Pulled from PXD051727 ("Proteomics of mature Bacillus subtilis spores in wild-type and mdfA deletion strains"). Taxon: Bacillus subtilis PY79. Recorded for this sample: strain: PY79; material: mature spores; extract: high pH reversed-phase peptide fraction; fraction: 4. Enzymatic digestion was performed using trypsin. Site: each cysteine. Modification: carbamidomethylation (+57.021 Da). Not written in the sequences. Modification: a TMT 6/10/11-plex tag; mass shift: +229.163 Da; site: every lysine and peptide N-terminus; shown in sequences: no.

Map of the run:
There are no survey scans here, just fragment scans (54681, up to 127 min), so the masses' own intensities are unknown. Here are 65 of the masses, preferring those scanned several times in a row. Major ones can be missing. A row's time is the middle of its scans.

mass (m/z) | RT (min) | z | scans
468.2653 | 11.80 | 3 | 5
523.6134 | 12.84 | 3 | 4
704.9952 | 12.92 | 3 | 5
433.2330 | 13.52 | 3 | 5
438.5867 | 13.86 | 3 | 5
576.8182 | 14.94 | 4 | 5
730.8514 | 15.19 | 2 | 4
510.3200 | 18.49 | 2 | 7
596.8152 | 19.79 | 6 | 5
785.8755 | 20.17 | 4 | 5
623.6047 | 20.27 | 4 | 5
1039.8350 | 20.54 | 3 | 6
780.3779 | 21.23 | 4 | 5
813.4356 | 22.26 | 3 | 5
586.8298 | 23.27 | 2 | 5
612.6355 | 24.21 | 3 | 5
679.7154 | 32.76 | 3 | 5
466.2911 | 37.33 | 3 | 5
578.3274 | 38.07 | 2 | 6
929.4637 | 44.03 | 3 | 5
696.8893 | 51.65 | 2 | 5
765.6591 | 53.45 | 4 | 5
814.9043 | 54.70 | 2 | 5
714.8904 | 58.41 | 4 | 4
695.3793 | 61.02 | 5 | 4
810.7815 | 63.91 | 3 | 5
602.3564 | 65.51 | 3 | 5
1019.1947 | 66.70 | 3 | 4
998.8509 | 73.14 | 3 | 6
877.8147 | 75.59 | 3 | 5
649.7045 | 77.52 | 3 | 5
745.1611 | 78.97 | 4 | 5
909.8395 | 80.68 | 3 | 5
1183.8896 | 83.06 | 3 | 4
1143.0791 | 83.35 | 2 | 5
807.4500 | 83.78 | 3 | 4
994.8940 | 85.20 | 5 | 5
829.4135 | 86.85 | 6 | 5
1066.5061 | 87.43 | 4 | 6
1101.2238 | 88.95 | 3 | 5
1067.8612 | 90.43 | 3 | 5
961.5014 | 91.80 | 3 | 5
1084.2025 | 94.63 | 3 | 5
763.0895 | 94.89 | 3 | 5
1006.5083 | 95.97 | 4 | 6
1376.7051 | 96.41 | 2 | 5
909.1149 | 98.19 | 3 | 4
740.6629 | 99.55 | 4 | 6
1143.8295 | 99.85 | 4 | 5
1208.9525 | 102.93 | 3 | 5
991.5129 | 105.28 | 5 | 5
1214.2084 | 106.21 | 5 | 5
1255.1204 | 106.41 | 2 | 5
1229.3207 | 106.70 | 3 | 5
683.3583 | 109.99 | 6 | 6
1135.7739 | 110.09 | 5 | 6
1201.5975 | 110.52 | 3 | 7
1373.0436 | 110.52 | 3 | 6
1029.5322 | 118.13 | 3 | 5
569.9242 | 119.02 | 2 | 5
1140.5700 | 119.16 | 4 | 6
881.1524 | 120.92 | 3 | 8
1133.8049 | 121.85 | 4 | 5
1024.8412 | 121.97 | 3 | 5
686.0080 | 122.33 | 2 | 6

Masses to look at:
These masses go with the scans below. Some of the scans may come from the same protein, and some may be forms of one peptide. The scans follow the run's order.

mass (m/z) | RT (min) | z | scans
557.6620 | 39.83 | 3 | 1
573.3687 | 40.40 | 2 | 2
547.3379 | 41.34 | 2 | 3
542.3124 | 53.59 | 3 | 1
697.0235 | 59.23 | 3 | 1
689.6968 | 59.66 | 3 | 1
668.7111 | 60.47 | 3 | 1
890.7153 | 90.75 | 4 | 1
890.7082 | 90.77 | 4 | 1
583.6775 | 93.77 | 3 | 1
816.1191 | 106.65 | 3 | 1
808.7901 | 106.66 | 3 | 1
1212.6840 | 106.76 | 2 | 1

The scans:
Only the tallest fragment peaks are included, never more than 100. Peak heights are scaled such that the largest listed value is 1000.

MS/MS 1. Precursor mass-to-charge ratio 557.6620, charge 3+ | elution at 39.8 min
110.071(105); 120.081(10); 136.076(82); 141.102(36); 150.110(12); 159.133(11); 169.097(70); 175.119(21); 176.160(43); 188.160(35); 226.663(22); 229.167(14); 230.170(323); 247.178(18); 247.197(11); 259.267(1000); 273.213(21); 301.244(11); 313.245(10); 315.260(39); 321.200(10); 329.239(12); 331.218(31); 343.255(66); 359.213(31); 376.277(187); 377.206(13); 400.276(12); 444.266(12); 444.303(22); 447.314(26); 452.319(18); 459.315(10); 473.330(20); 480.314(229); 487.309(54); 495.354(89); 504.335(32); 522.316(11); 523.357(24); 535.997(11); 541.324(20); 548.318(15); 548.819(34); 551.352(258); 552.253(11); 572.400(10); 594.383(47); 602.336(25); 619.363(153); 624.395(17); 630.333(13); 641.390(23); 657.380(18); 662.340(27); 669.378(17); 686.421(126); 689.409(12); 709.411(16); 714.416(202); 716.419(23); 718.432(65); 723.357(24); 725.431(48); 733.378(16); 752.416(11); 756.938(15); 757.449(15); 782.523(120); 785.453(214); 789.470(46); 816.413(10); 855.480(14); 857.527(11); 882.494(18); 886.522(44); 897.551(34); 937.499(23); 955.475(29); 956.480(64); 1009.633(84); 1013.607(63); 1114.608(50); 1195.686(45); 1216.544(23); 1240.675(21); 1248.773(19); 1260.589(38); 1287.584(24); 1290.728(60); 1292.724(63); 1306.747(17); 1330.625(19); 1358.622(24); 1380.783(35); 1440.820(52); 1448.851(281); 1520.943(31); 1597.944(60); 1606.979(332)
What each peak is: 376.277 is y1 +K, 619.363 is y3 +NE, 718.432 is y4 +V, 789.470 is y5 +A, 886.522 is y6 +P, 343.255 is b1 +L, 480.314 is b2 +H, 551.352 is b3 +A, 714.416 is b4 +Y, 785.453 is b5 +A, 487.309 is y2-H2O, 602.336 is y3-NH3, 315.260 is a1, 452.319 is a2, 523.357 is a3, 686.421 is a4, 110.071 is immonium H, 136.076 is immonium Y, 230.170 is tag ion
Match: LHAYAPAVNEK (confidence 0.99)

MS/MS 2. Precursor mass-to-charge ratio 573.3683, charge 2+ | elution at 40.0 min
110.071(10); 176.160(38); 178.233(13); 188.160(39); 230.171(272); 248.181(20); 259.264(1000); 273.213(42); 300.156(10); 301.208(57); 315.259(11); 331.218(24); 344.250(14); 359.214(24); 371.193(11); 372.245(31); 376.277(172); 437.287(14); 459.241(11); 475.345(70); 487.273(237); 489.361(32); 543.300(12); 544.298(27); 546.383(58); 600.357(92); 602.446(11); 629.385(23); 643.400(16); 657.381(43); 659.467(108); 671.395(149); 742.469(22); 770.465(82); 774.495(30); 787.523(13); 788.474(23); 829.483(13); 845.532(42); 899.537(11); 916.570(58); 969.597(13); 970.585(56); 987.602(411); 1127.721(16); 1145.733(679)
What each peak is: 376.277 is y1 +K, 475.345 is y2 +V, 546.383 is y3 +A, 659.467 is y4 +L, 774.495 is y5 +D, 845.532 is y6 +A, 301.208 is b1 +A, 372.245 is b2 +A, 487.273 is b3 +D, 600.357 is b4 +L, 671.395 is b5 +A, 770.465 is b6 +V, 273.213 is a1, 344.250 is a2, 643.400 is a5, 742.469 is a6, 1145.733 is prec, 300.156 is internal ADL, 371.193 is internal ADLA, 230.171 is tag ion
Match: AADLAVK (confidence 0.99)

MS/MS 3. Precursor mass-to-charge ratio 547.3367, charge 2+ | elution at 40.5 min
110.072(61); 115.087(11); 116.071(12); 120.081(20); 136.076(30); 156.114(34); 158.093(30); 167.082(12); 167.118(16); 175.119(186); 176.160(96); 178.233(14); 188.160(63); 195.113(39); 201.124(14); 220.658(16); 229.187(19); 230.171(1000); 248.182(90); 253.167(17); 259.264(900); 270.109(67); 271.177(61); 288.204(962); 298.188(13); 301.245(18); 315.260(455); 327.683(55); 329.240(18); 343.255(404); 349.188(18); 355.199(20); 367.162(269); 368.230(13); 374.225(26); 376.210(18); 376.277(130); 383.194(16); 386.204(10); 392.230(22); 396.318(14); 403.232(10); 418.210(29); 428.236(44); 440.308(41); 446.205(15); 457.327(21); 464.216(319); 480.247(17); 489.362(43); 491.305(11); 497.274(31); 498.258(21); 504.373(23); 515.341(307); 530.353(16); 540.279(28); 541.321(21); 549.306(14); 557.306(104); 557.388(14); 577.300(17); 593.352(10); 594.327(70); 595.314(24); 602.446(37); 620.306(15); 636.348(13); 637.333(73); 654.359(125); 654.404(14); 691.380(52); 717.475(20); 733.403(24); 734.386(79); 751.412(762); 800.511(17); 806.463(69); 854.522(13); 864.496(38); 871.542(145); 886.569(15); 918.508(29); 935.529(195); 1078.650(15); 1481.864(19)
What each peak is: 175.119 is y1 +R, 288.204 is y2 +I, 403.232 is y3 +D, 557.306 is y5 +PG, 654.359 is y6 +P, 327.683 is y6²⁺, 751.412 is y7 +P, 376.210 is y7²⁺, 343.255 is b1 +I, 440.308 is b2 +P, 806.463 is b6, 158.093 is y1-NH3, 271.177 is y2-NH3, 386.204 is y3-NH3, 540.279 is y5-NH3, 636.348 is y6-H2O, 637.333 is y6-NH3, 733.403 is y7-H2O, 734.386 is y7-NH3, 315.260 is a1, 167.118 is internal PP-CO, 195.113 is internal PP, 270.109 is internal PGD, 349.188 is internal PPPG, 367.162 is internal PPGD, 383.194 is internal PGDI, 464.216 is internal PPPGD, 480.247 is internal PPGDI, 577.300 is internal PPPGDI, 230.171 is tag ion
Match: IPPPGDIR (confidence 0.90)

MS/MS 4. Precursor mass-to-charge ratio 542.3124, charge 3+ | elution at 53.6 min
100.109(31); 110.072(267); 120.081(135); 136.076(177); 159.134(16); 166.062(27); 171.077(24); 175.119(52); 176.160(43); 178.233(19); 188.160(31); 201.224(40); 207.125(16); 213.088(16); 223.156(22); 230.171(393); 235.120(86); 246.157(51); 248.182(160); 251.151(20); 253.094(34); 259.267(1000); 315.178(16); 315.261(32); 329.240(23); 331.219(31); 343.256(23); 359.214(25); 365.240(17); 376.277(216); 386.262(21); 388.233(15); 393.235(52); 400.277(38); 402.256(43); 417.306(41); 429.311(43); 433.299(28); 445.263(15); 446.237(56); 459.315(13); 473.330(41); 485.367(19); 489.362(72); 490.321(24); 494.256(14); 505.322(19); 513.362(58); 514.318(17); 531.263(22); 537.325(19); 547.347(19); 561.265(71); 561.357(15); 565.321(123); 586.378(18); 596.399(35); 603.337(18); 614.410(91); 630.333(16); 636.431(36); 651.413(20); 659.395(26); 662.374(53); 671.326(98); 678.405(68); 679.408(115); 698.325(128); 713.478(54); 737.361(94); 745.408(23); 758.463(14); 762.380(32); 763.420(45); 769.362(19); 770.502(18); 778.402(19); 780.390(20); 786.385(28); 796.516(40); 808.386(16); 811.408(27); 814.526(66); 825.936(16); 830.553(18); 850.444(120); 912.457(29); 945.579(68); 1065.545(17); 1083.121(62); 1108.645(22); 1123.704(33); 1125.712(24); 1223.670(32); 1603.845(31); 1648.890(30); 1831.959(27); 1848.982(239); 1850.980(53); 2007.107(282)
What each peak is: 175.119 is y1 +R, 246.157 is y2 +A, 446.237 is y4 +AE, 561.265 is y5 +D, 698.325 is y6 +H, 811.408 is y7 +I, 912.457 is y8 +T, 343.256 is b1 +I, 400.277 is b2 +G, 513.362 is b3 +I, 614.410 is b4 +T, 713.478 is b5 +V, 814.526 is b6 +T, 596.399 is b4-H2O, 796.516 is b6-H2O, 315.261 is a1, 485.367 is a3, 110.072 is immonium H, 230.171 is tag ion
Match: IGITVTIHDAEAR (confidence 0.99)

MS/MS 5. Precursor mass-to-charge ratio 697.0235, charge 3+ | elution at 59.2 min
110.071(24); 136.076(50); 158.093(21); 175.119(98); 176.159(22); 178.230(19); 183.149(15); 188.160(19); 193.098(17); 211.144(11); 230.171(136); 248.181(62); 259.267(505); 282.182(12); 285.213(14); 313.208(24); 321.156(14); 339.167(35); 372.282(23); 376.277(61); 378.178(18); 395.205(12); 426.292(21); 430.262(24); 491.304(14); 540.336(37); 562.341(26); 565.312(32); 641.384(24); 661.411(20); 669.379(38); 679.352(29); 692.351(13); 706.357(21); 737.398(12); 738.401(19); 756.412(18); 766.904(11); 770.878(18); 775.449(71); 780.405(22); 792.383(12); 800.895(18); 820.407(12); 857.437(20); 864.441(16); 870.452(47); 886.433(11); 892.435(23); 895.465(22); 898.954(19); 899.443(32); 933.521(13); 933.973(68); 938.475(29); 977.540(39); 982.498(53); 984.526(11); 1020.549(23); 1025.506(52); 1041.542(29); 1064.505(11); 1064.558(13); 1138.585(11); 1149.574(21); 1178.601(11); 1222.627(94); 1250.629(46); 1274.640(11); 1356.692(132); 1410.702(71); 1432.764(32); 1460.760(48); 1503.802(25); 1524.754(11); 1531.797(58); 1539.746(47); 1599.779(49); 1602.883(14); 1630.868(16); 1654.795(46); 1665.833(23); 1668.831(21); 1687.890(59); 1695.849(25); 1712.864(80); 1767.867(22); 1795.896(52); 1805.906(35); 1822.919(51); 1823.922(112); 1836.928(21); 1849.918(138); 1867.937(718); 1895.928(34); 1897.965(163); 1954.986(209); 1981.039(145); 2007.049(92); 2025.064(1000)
What each peak is: nothing assigned
Match: no confident match

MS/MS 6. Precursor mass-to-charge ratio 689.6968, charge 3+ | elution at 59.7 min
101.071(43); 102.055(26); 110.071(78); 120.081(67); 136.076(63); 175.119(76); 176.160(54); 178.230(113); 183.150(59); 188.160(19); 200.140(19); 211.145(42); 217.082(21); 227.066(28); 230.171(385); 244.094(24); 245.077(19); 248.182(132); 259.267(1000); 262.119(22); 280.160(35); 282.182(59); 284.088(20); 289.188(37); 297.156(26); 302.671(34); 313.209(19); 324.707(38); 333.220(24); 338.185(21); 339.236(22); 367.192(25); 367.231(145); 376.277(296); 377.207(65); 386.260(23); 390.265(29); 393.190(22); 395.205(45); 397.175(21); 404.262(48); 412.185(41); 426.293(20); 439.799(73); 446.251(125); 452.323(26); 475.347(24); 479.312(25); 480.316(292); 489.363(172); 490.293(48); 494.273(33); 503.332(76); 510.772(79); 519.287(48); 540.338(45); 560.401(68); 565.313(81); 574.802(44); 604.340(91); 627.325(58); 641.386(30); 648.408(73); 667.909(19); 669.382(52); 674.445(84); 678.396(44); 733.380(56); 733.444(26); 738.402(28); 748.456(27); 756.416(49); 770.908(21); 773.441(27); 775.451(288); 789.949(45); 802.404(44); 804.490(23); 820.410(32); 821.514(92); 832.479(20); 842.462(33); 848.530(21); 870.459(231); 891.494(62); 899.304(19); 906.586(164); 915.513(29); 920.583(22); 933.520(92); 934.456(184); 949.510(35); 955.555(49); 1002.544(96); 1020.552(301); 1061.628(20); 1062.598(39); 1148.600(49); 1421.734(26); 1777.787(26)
What each peak is: 175.119 is y1 +R, 338.185 is y2 +Y, 395.205 is y3 +G, 494.273 is y4 +V, 565.313 is y5 +A, 678.396 is y6 +L, 775.451 is y7 +P, 933.520 is y9 +GT, 1020.552 is y10 +S, 377.207 is b1 +M[Oxidation], 490.293 is b2 +L, 604.340 is b3 +N, 733.380 is b4 +E, 820.410 is b5 +S, 934.456 is b6 +N, 915.513 is y9-H2O, 1002.544 is y10-H2O, 426.293 is b2-CH4SO, 540.338 is b3-CH4SO, 669.382 is b4-CH4SO, 756.416 is b5-CH4SO, 802.404 is b5-H2O, 870.459 is b6-CH4SO, 282.182 is internal PLA, 102.055 is immonium E, 136.076 is immonium Y, 230.171 is tag ion
Match: M[Oxidation]LNESNISGTPLAVGYR (confidence 0.99)
Looks chimeric with: HLPAQDEQVFNAIK, 3+, precursor 690.06. Ions: 376.277 is y1, 480.316 is b2, 489.363 is y2, 560.401 is y3, 648.408 is b4, 674.445 is y4, 821.514 is y5, 891.494 is b6, 920.583 is y6, 1148.600 is b8

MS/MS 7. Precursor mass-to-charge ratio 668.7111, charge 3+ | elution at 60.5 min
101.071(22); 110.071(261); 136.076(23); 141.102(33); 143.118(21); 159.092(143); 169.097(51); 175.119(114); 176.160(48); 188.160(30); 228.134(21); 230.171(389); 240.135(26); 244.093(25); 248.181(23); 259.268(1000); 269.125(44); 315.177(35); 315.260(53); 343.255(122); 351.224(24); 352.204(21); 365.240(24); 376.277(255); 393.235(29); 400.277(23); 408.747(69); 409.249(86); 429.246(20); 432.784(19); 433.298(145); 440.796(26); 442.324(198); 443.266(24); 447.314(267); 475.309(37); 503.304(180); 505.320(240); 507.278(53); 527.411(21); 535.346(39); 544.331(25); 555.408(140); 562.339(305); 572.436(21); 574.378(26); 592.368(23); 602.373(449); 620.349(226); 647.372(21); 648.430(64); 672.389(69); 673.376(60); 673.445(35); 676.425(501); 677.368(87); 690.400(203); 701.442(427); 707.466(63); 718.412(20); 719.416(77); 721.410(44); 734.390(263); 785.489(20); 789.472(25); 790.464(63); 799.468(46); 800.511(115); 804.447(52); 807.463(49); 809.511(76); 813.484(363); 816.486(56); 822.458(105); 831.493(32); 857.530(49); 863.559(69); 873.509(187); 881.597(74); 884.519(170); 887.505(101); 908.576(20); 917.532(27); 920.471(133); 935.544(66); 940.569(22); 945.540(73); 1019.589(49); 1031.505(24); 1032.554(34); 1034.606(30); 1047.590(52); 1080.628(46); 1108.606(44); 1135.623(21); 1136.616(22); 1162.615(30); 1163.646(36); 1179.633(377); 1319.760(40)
What each peak is: 376.277 is y1 +K, 505.320 is y2 +E, 690.400 is y4 +AN, 789.472 is y5 +V, 721.410 is y11²⁺, 343.255 is b1 +I, 400.277 is b2 +G, 676.425 is b4 +YL, 813.484 is b5 +H, 884.519 is b6 +A, 1047.590 is b7 +Y, 672.389 is y4-H2O, 673.376 is y4-NH3, 315.260 is a1, 535.346 is a3, 648.430 is a4, 785.489 is a5, 1019.589 is a7, 110.071 is immonium H, 136.076 is immonium Y, 230.171 is tag ion
Match: IGYLHAYAPVANEK (confidence 0.40) or IGYLHAYAPAVNEK (confidence 0.35)
These differ by one swap of neighbours.

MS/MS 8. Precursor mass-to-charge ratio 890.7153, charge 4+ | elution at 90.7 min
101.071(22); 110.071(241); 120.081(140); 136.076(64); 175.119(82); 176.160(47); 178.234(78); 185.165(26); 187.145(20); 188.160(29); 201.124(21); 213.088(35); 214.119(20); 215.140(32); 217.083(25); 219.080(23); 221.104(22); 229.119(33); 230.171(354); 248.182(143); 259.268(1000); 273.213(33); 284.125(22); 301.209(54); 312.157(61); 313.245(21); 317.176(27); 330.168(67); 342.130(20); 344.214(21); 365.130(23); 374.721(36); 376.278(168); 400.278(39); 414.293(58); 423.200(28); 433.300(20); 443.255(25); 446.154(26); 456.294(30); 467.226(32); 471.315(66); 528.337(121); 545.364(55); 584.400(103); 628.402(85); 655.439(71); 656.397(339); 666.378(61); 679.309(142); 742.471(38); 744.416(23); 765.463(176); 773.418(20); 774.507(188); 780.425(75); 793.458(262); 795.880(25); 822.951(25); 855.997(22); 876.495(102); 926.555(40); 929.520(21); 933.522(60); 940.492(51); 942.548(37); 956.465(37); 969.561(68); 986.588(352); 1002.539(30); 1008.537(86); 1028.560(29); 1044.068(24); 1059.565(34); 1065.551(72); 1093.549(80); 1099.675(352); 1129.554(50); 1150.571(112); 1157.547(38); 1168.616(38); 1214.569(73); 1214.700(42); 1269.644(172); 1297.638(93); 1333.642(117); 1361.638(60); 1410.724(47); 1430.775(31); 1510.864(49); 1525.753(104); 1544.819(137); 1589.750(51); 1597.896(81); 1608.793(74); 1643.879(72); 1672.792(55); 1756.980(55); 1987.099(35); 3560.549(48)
What each peak is: 175.119 is y1 +R, 774.507 is y4 +EIK, 986.588 is y6 +PD, 1099.675 is y7 +I, 1214.700 is y8 +D, 1430.775 is y10 +SE, 1544.819 is y11 +N, 1643.879 is y12 +V, 1756.980 is y13 +L, 301.209 is b1 +A, 414.293 is b2 +L, 528.337 is b3 +N, 656.397 is b4 +Q, 793.458 is b5 +H, 940.492 is b6 +M[Oxidation], 1157.547 is b8 +GC, 1214.569 is b9 +G, 1361.638 is b10 +F, 1589.750 is b12 +ID, 1065.551 is b17²⁺, 969.561 is y6-NH3, 876.495 is b6-CH4SO, 1093.549 is b8-CH4SO, 1150.571 is b9-CH4SO, 1297.638 is b10-CH4SO, 1410.724 is b11-CH4SO, 1525.753 is b12-CH4SO, 1672.792 is b13-H2O, 273.213 is a1, 628.402 is a4, 765.463 is a5, 1129.554 is a8, 1333.642 is a10, 312.157 is internal IDT-H2O, 330.168 is internal IDT, 342.130 is internal PDE, 365.130 is internal CGF, 443.255 is internal IDTI, 446.154 is internal NSED, 101.071 is immonium Q, 110.071 is immonium H, 120.081 is immonium F, 230.171 is tag ion
Match: ALNQHM[Oxidation]GCGFIDTILVNSEDIPDEIKR (confidence 0.99)

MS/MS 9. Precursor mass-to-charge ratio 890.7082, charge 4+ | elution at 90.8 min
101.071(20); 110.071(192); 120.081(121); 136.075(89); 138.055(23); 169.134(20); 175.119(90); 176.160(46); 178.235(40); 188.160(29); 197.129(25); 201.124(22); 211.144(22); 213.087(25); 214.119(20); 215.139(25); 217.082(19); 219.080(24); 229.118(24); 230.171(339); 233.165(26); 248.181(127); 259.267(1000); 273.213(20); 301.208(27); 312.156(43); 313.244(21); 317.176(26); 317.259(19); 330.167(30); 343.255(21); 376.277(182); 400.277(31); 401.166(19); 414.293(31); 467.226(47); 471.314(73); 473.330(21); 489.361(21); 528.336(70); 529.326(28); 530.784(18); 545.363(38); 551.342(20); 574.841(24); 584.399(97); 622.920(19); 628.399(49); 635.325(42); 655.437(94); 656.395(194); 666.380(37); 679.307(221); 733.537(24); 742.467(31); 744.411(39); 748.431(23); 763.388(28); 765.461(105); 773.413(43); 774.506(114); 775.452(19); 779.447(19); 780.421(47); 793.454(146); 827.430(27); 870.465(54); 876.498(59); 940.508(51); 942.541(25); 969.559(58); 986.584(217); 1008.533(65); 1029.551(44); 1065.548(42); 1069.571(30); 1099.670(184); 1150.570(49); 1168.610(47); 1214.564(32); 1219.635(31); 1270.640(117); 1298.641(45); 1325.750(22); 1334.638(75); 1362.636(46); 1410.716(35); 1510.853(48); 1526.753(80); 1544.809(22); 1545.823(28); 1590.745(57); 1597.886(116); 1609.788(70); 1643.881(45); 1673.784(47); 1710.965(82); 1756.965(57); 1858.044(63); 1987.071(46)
The same precursor as scan 8 and at about the same time. The peaks in common include scan 8's b17²⁺, y1, y4, y6, y7, y11, y12 and y13.
What each peak is: 175.119 is y1 +R, 774.506 is y4 +EIK, 986.584 is y6 +PD, 1099.670 is y7 +I, 1544.809 is y11, 1643.881 is y12 +V, 1756.965 is y13 +L, 301.208 is b1 +A, 414.293 is b2 +L, 528.336 is b3 +N, 656.395 is b4 +Q, 793.454 is b5 +H, 1214.564 is b9, 1065.548 is b17²⁺, 969.559 is y6-NH3, 1150.570 is b9-CH4SO, 1410.716 is b11-CH4SO, 273.213 is a1, 628.399 is a4, 765.461 is a5, 312.156 is internal IDT-H2O, 330.167 is internal IDT, 101.071 is immonium Q, 110.071 is immonium H, 120.081 is immonium F, 230.171 is tag ion, 1545.823 is y11 isotope
Match: ALNQHM[Oxidation]GCGFIDTILVNSEDIPDEIKR (confidence 0.90)

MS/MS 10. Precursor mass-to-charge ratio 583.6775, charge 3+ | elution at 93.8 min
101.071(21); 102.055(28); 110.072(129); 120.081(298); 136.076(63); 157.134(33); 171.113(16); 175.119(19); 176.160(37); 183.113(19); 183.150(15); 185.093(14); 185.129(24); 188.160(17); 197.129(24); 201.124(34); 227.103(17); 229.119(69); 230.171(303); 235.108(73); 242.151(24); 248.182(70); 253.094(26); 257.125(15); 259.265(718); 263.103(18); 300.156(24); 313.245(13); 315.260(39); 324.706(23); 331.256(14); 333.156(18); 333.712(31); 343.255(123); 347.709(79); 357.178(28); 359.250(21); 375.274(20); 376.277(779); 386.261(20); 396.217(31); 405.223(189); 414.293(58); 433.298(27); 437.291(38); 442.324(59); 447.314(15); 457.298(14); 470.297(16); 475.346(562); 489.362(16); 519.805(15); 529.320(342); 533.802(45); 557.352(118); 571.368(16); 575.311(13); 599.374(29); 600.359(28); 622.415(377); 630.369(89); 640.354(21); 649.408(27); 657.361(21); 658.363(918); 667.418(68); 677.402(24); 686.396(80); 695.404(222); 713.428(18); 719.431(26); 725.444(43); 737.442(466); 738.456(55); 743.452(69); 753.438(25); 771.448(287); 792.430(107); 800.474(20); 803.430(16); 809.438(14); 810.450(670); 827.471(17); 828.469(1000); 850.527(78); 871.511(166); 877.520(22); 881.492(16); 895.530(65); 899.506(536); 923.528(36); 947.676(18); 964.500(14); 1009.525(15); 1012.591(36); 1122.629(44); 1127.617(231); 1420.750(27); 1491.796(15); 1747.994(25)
What each peak is: 376.277 is y1 +K, 475.346 is y2 +V, 622.415 is y3 +F, 737.442 is y4 +D, 850.527 is y5 +L, 343.255 is b1 +L, 414.293 is b2 +A, 529.320 is b3 +D, 658.363 is b4 +E, 771.448 is b5 +L, 828.469 is b6 +G, 899.506 is b7 +A, 1012.591 is b8 +L, 1127.617 is b9 +D, 359.250 is y1-NH3, 719.431 is y4-H2O, 640.354 is b4-H2O, 753.438 is b5-H2O, 881.492 is b7-H2O, 315.260 is a1, 630.369 is a4, 743.452 is a5, 800.474 is a6, 871.511 is a7, 157.134 is internal AL-CO, 171.113 is internal LG, 185.129 is internal AL, 201.124 is internal LD-CO, 229.119 is internal LD, 235.108 is internal DF-CO, 242.151 is internal LGA, 263.103 is internal DF, 300.156 is internal ELG, 357.178 is internal GALD, 102.055 is immonium E, 120.081 is immonium F, 230.171 is tag ion
Match: LADELGALDFVK (confidence 0.99)

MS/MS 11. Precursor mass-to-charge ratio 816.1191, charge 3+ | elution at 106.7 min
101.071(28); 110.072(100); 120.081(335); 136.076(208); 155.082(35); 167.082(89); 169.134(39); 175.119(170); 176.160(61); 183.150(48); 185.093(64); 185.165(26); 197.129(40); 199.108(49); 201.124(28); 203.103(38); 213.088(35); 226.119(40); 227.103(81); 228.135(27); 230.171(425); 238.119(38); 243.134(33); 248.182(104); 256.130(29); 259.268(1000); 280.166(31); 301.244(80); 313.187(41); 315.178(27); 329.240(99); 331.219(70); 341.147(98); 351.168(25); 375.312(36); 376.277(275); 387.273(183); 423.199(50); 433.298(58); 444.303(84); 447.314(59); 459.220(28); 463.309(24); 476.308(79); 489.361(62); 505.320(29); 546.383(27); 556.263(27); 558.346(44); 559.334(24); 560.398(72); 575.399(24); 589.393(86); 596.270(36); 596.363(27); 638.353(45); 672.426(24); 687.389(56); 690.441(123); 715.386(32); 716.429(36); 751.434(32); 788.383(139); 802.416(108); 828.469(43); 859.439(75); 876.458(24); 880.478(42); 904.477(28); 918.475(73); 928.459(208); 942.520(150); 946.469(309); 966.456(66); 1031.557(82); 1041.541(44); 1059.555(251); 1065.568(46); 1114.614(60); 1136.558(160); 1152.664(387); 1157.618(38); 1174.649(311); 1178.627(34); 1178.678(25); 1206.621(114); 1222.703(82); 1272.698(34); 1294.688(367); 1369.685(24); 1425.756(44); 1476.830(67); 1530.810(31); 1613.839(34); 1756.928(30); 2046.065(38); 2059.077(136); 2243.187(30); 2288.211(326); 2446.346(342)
What each peak is: 175.119 is y1 +R, 387.273 is y3 +VI, 716.429 is y6 +TID, 942.520 is y8 +PE, 1152.664 is y10 +PL, 1530.810 is y13 +QID[Cation:Na], 1756.928 is y15 +PE, 1059.555 is y18²⁺ +FLT, 329.240 is b1 +V, 476.308 is b2 +F, 589.393 is b3 +L, 690.441 is b4 +T, 1294.688 is b9, 672.426 is b4-H2O, 301.244 is a1, 2446.346 is prec, 556.263 is internal PETID, 101.071 is immonium Q, 120.081 is immonium F, 230.171 is tag ion
Match: VFLTPEQIDPLPETIDVIR with a sodium ion in place of a proton (+21.982 Da) (unlocalised) (confidence 0.90)

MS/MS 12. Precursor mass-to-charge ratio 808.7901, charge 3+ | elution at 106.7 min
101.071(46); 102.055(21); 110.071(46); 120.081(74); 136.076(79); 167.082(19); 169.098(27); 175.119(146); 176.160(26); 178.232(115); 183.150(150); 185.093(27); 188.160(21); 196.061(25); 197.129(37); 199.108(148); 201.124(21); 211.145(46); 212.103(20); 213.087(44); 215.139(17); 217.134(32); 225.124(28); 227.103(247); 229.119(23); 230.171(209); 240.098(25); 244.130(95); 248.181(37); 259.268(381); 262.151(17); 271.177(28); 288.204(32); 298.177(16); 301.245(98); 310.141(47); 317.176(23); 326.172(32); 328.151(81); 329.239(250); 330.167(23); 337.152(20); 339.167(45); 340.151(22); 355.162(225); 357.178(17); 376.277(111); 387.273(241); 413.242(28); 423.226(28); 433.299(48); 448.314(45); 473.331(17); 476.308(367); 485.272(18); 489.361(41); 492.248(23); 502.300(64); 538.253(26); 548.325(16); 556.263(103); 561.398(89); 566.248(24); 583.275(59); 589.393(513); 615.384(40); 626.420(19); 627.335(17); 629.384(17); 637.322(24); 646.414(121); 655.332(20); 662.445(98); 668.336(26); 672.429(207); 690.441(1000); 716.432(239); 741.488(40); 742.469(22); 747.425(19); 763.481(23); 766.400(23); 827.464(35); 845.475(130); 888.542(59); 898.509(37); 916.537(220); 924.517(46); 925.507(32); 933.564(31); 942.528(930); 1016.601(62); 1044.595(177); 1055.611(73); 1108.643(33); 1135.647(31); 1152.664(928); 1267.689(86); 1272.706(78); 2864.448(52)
Relative to scan 11, this peptide measures about 21.99 Da lighter. Recurring here: that scan's b2, b3, b4, y1, y3, y6, y8 and y10. Shifted by that mass: scan 11's b9 to 1272.706.
What each peak is: 175.119 is y1 +R, 288.204 is y2 +I, 387.273 is y3 +V, 502.300 is y4 +D, 615.384 is y5 +I, 716.432 is y6 +T, 845.475 is y7 +E, 942.528 is y8 +P, 1055.611 is y9 +L, 1152.664 is y10 +P, 1267.689 is y11 +D, 329.239 is b1 +V, 476.308 is b2 +F, 589.393 is b3 +L, 690.441 is b4 +T, 916.537 is b6 +PE, 1044.595 is b7 +Q, 1272.706 is b9 +ID, 271.177 is y2-NH3, 485.272 is y4-NH3, 827.464 is y7-H2O, 924.517 is y8-H2O, 925.507 is y8-NH3, 1135.647 is y10-NH3, 672.429 is b4-H2O, 301.245 is a1, 448.314 is a2, 561.398 is a3, 662.445 is a4, 888.542 is a6, 1016.601 is a7, 183.150 is internal PL-CO, 185.093 is internal DP-CO, 197.129 is internal LT-H2O, 199.108 is internal TP, 201.124 is internal ID-CO, 211.145 is internal PL, 213.087 is internal DP, 215.139 is internal LT, 227.103 is internal PE, 229.119 is internal ID, 310.141 is internal TPE-H2O, 326.172 is internal IDP, 328.151 is internal TPE, 330.167 is internal TID, 337.152 is internal PEQ-H2O, 355.162 is internal PEQ, 357.178 is internal QID, 423.226 is internal DPLP, 556.263 is internal PETID, 583.275 is internal PEQID, 655.332 is internal PETIDV, 101.071 is immonium Q, 102.055 is immonium E, 120.081 is immonium F, 230.171 is tag ion
Match: VFLTPEQIDPLPETIDVIR (confidence 0.99)

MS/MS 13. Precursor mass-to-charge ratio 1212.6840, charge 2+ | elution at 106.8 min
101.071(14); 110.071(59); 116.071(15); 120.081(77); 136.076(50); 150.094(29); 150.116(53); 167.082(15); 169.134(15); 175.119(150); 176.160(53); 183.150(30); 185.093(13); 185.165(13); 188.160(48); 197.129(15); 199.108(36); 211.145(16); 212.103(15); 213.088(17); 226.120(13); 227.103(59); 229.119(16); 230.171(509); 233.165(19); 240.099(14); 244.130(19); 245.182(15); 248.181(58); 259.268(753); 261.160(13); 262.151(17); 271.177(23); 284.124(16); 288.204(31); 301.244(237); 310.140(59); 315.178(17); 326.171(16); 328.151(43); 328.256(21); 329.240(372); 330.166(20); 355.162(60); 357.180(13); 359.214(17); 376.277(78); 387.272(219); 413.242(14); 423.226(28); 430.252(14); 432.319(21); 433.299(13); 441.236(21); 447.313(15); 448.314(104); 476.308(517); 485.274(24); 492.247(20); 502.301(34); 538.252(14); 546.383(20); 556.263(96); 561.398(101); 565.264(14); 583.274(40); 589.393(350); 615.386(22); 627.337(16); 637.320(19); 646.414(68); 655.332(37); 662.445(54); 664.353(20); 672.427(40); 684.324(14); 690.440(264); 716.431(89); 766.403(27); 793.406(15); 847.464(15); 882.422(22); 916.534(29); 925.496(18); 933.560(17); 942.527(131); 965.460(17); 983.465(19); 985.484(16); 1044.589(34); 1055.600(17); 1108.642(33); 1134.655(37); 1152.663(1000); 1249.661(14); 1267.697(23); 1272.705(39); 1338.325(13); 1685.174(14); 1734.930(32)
Same neutral mass as scan 12, in a different charge state and at about the same time. Recurring here: that scan's y2, y3, y4, y5, y6, y8, y10 and y11.
What each peak is: 175.119 is y1 +R, 288.204 is y2 +I, 387.272 is y3 +V, 502.301 is y4 +D, 615.386 is y5 +I, 716.431 is y6 +T, 942.527 is y8 +PE, 1152.663 is y10 +PL, 1267.697 is y11 +D, 1734.930 is y15, 329.240 is b1 +V, 476.308 is b2 +F, 589.393 is b3 +L, 690.440 is b4 +T, 916.534 is b6 +PE, 1044.589 is b7 +Q, 1272.705 is b9 +ID, 271.177 is y2-NH3, 485.274 is y4-NH3, 925.496 is y8-NH3, 1134.655 is y10-H2O, 672.427 is b4-H2O, 301.244 is a1, 448.314 is a2, 561.398 is a3, 662.445 is a4, 183.150 is internal PL-CO, 185.093 is internal DP-CO, 199.108 is internal TP, 211.145 is internal PL, 213.088 is internal DP, 227.103 is internal PE, 229.119 is internal ID, 233.165 is internal FL-CO, 261.160 is internal FL, 310.140 is internal TPE-H2O, 326.171 is internal IDP, 328.151 is internal TPE, 330.166 is internal TID, 355.162 is internal PEQ, 357.180 is internal QID, 423.226 is internal DPLP, 441.236 is internal LTPE, 556.263 is internal PETID, 583.274 is internal PEQID, 655.332 is internal PETIDV, 101.071 is immonium Q, 120.081 is immonium F, 230.171 is tag ion
Match: VFLTPEQIDPLPETIDVIR (confidence 0.99)

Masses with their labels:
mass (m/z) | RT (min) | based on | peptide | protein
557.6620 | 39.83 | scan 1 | LHAYAPAVNEK | yfkD
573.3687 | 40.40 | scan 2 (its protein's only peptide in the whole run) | AADLAVK | purK (rests on one peptide)
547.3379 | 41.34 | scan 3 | IPPPGDIR | mgfK
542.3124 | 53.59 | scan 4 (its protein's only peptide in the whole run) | IGITVTIHDAEAR | yceE (rests on one peptide)
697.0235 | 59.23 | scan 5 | unknown | -
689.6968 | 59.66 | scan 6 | M[Oxidation]LNESNISGTPLAVGYR | yfkD
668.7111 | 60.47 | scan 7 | IGYLHAYAPVANEK (only a guess) | -
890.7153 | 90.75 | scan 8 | ALNQHM[Oxidation]GCGFIDTILVNSEDIPDEIKR | mgfK
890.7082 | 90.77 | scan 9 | ALNQHM[Oxidation]GCGFIDTILVNSEDIPDEIKR | mgfK
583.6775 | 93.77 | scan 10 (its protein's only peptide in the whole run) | LADELGALDFVK | queC (rests on one peptide)
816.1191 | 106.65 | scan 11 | VFLTPEQIDPLPETIDVIR + a sodium ion in place of a proton (+21.982 Da) (site open) | mgfK
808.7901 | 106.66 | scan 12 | VFLTPEQIDPLPETIDVIR | mgfK
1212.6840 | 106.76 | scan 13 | VFLTPEQIDPLPETIDVIR | mgfK

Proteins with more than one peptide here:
- Scans 1 and 6: 2 peptides of Uncharacterized protein YfkD (yfkD, O34579). These scans cover residues 80-96 and 204-214 of its 264 residues.
- Scans 3, 8, 9, 11, 12 and 13: 3 peptides of Gluconeogenesis factor (mgfK, O06974). These scans cover residues 52-59, 159-177 and 237-263 of its 317 residues.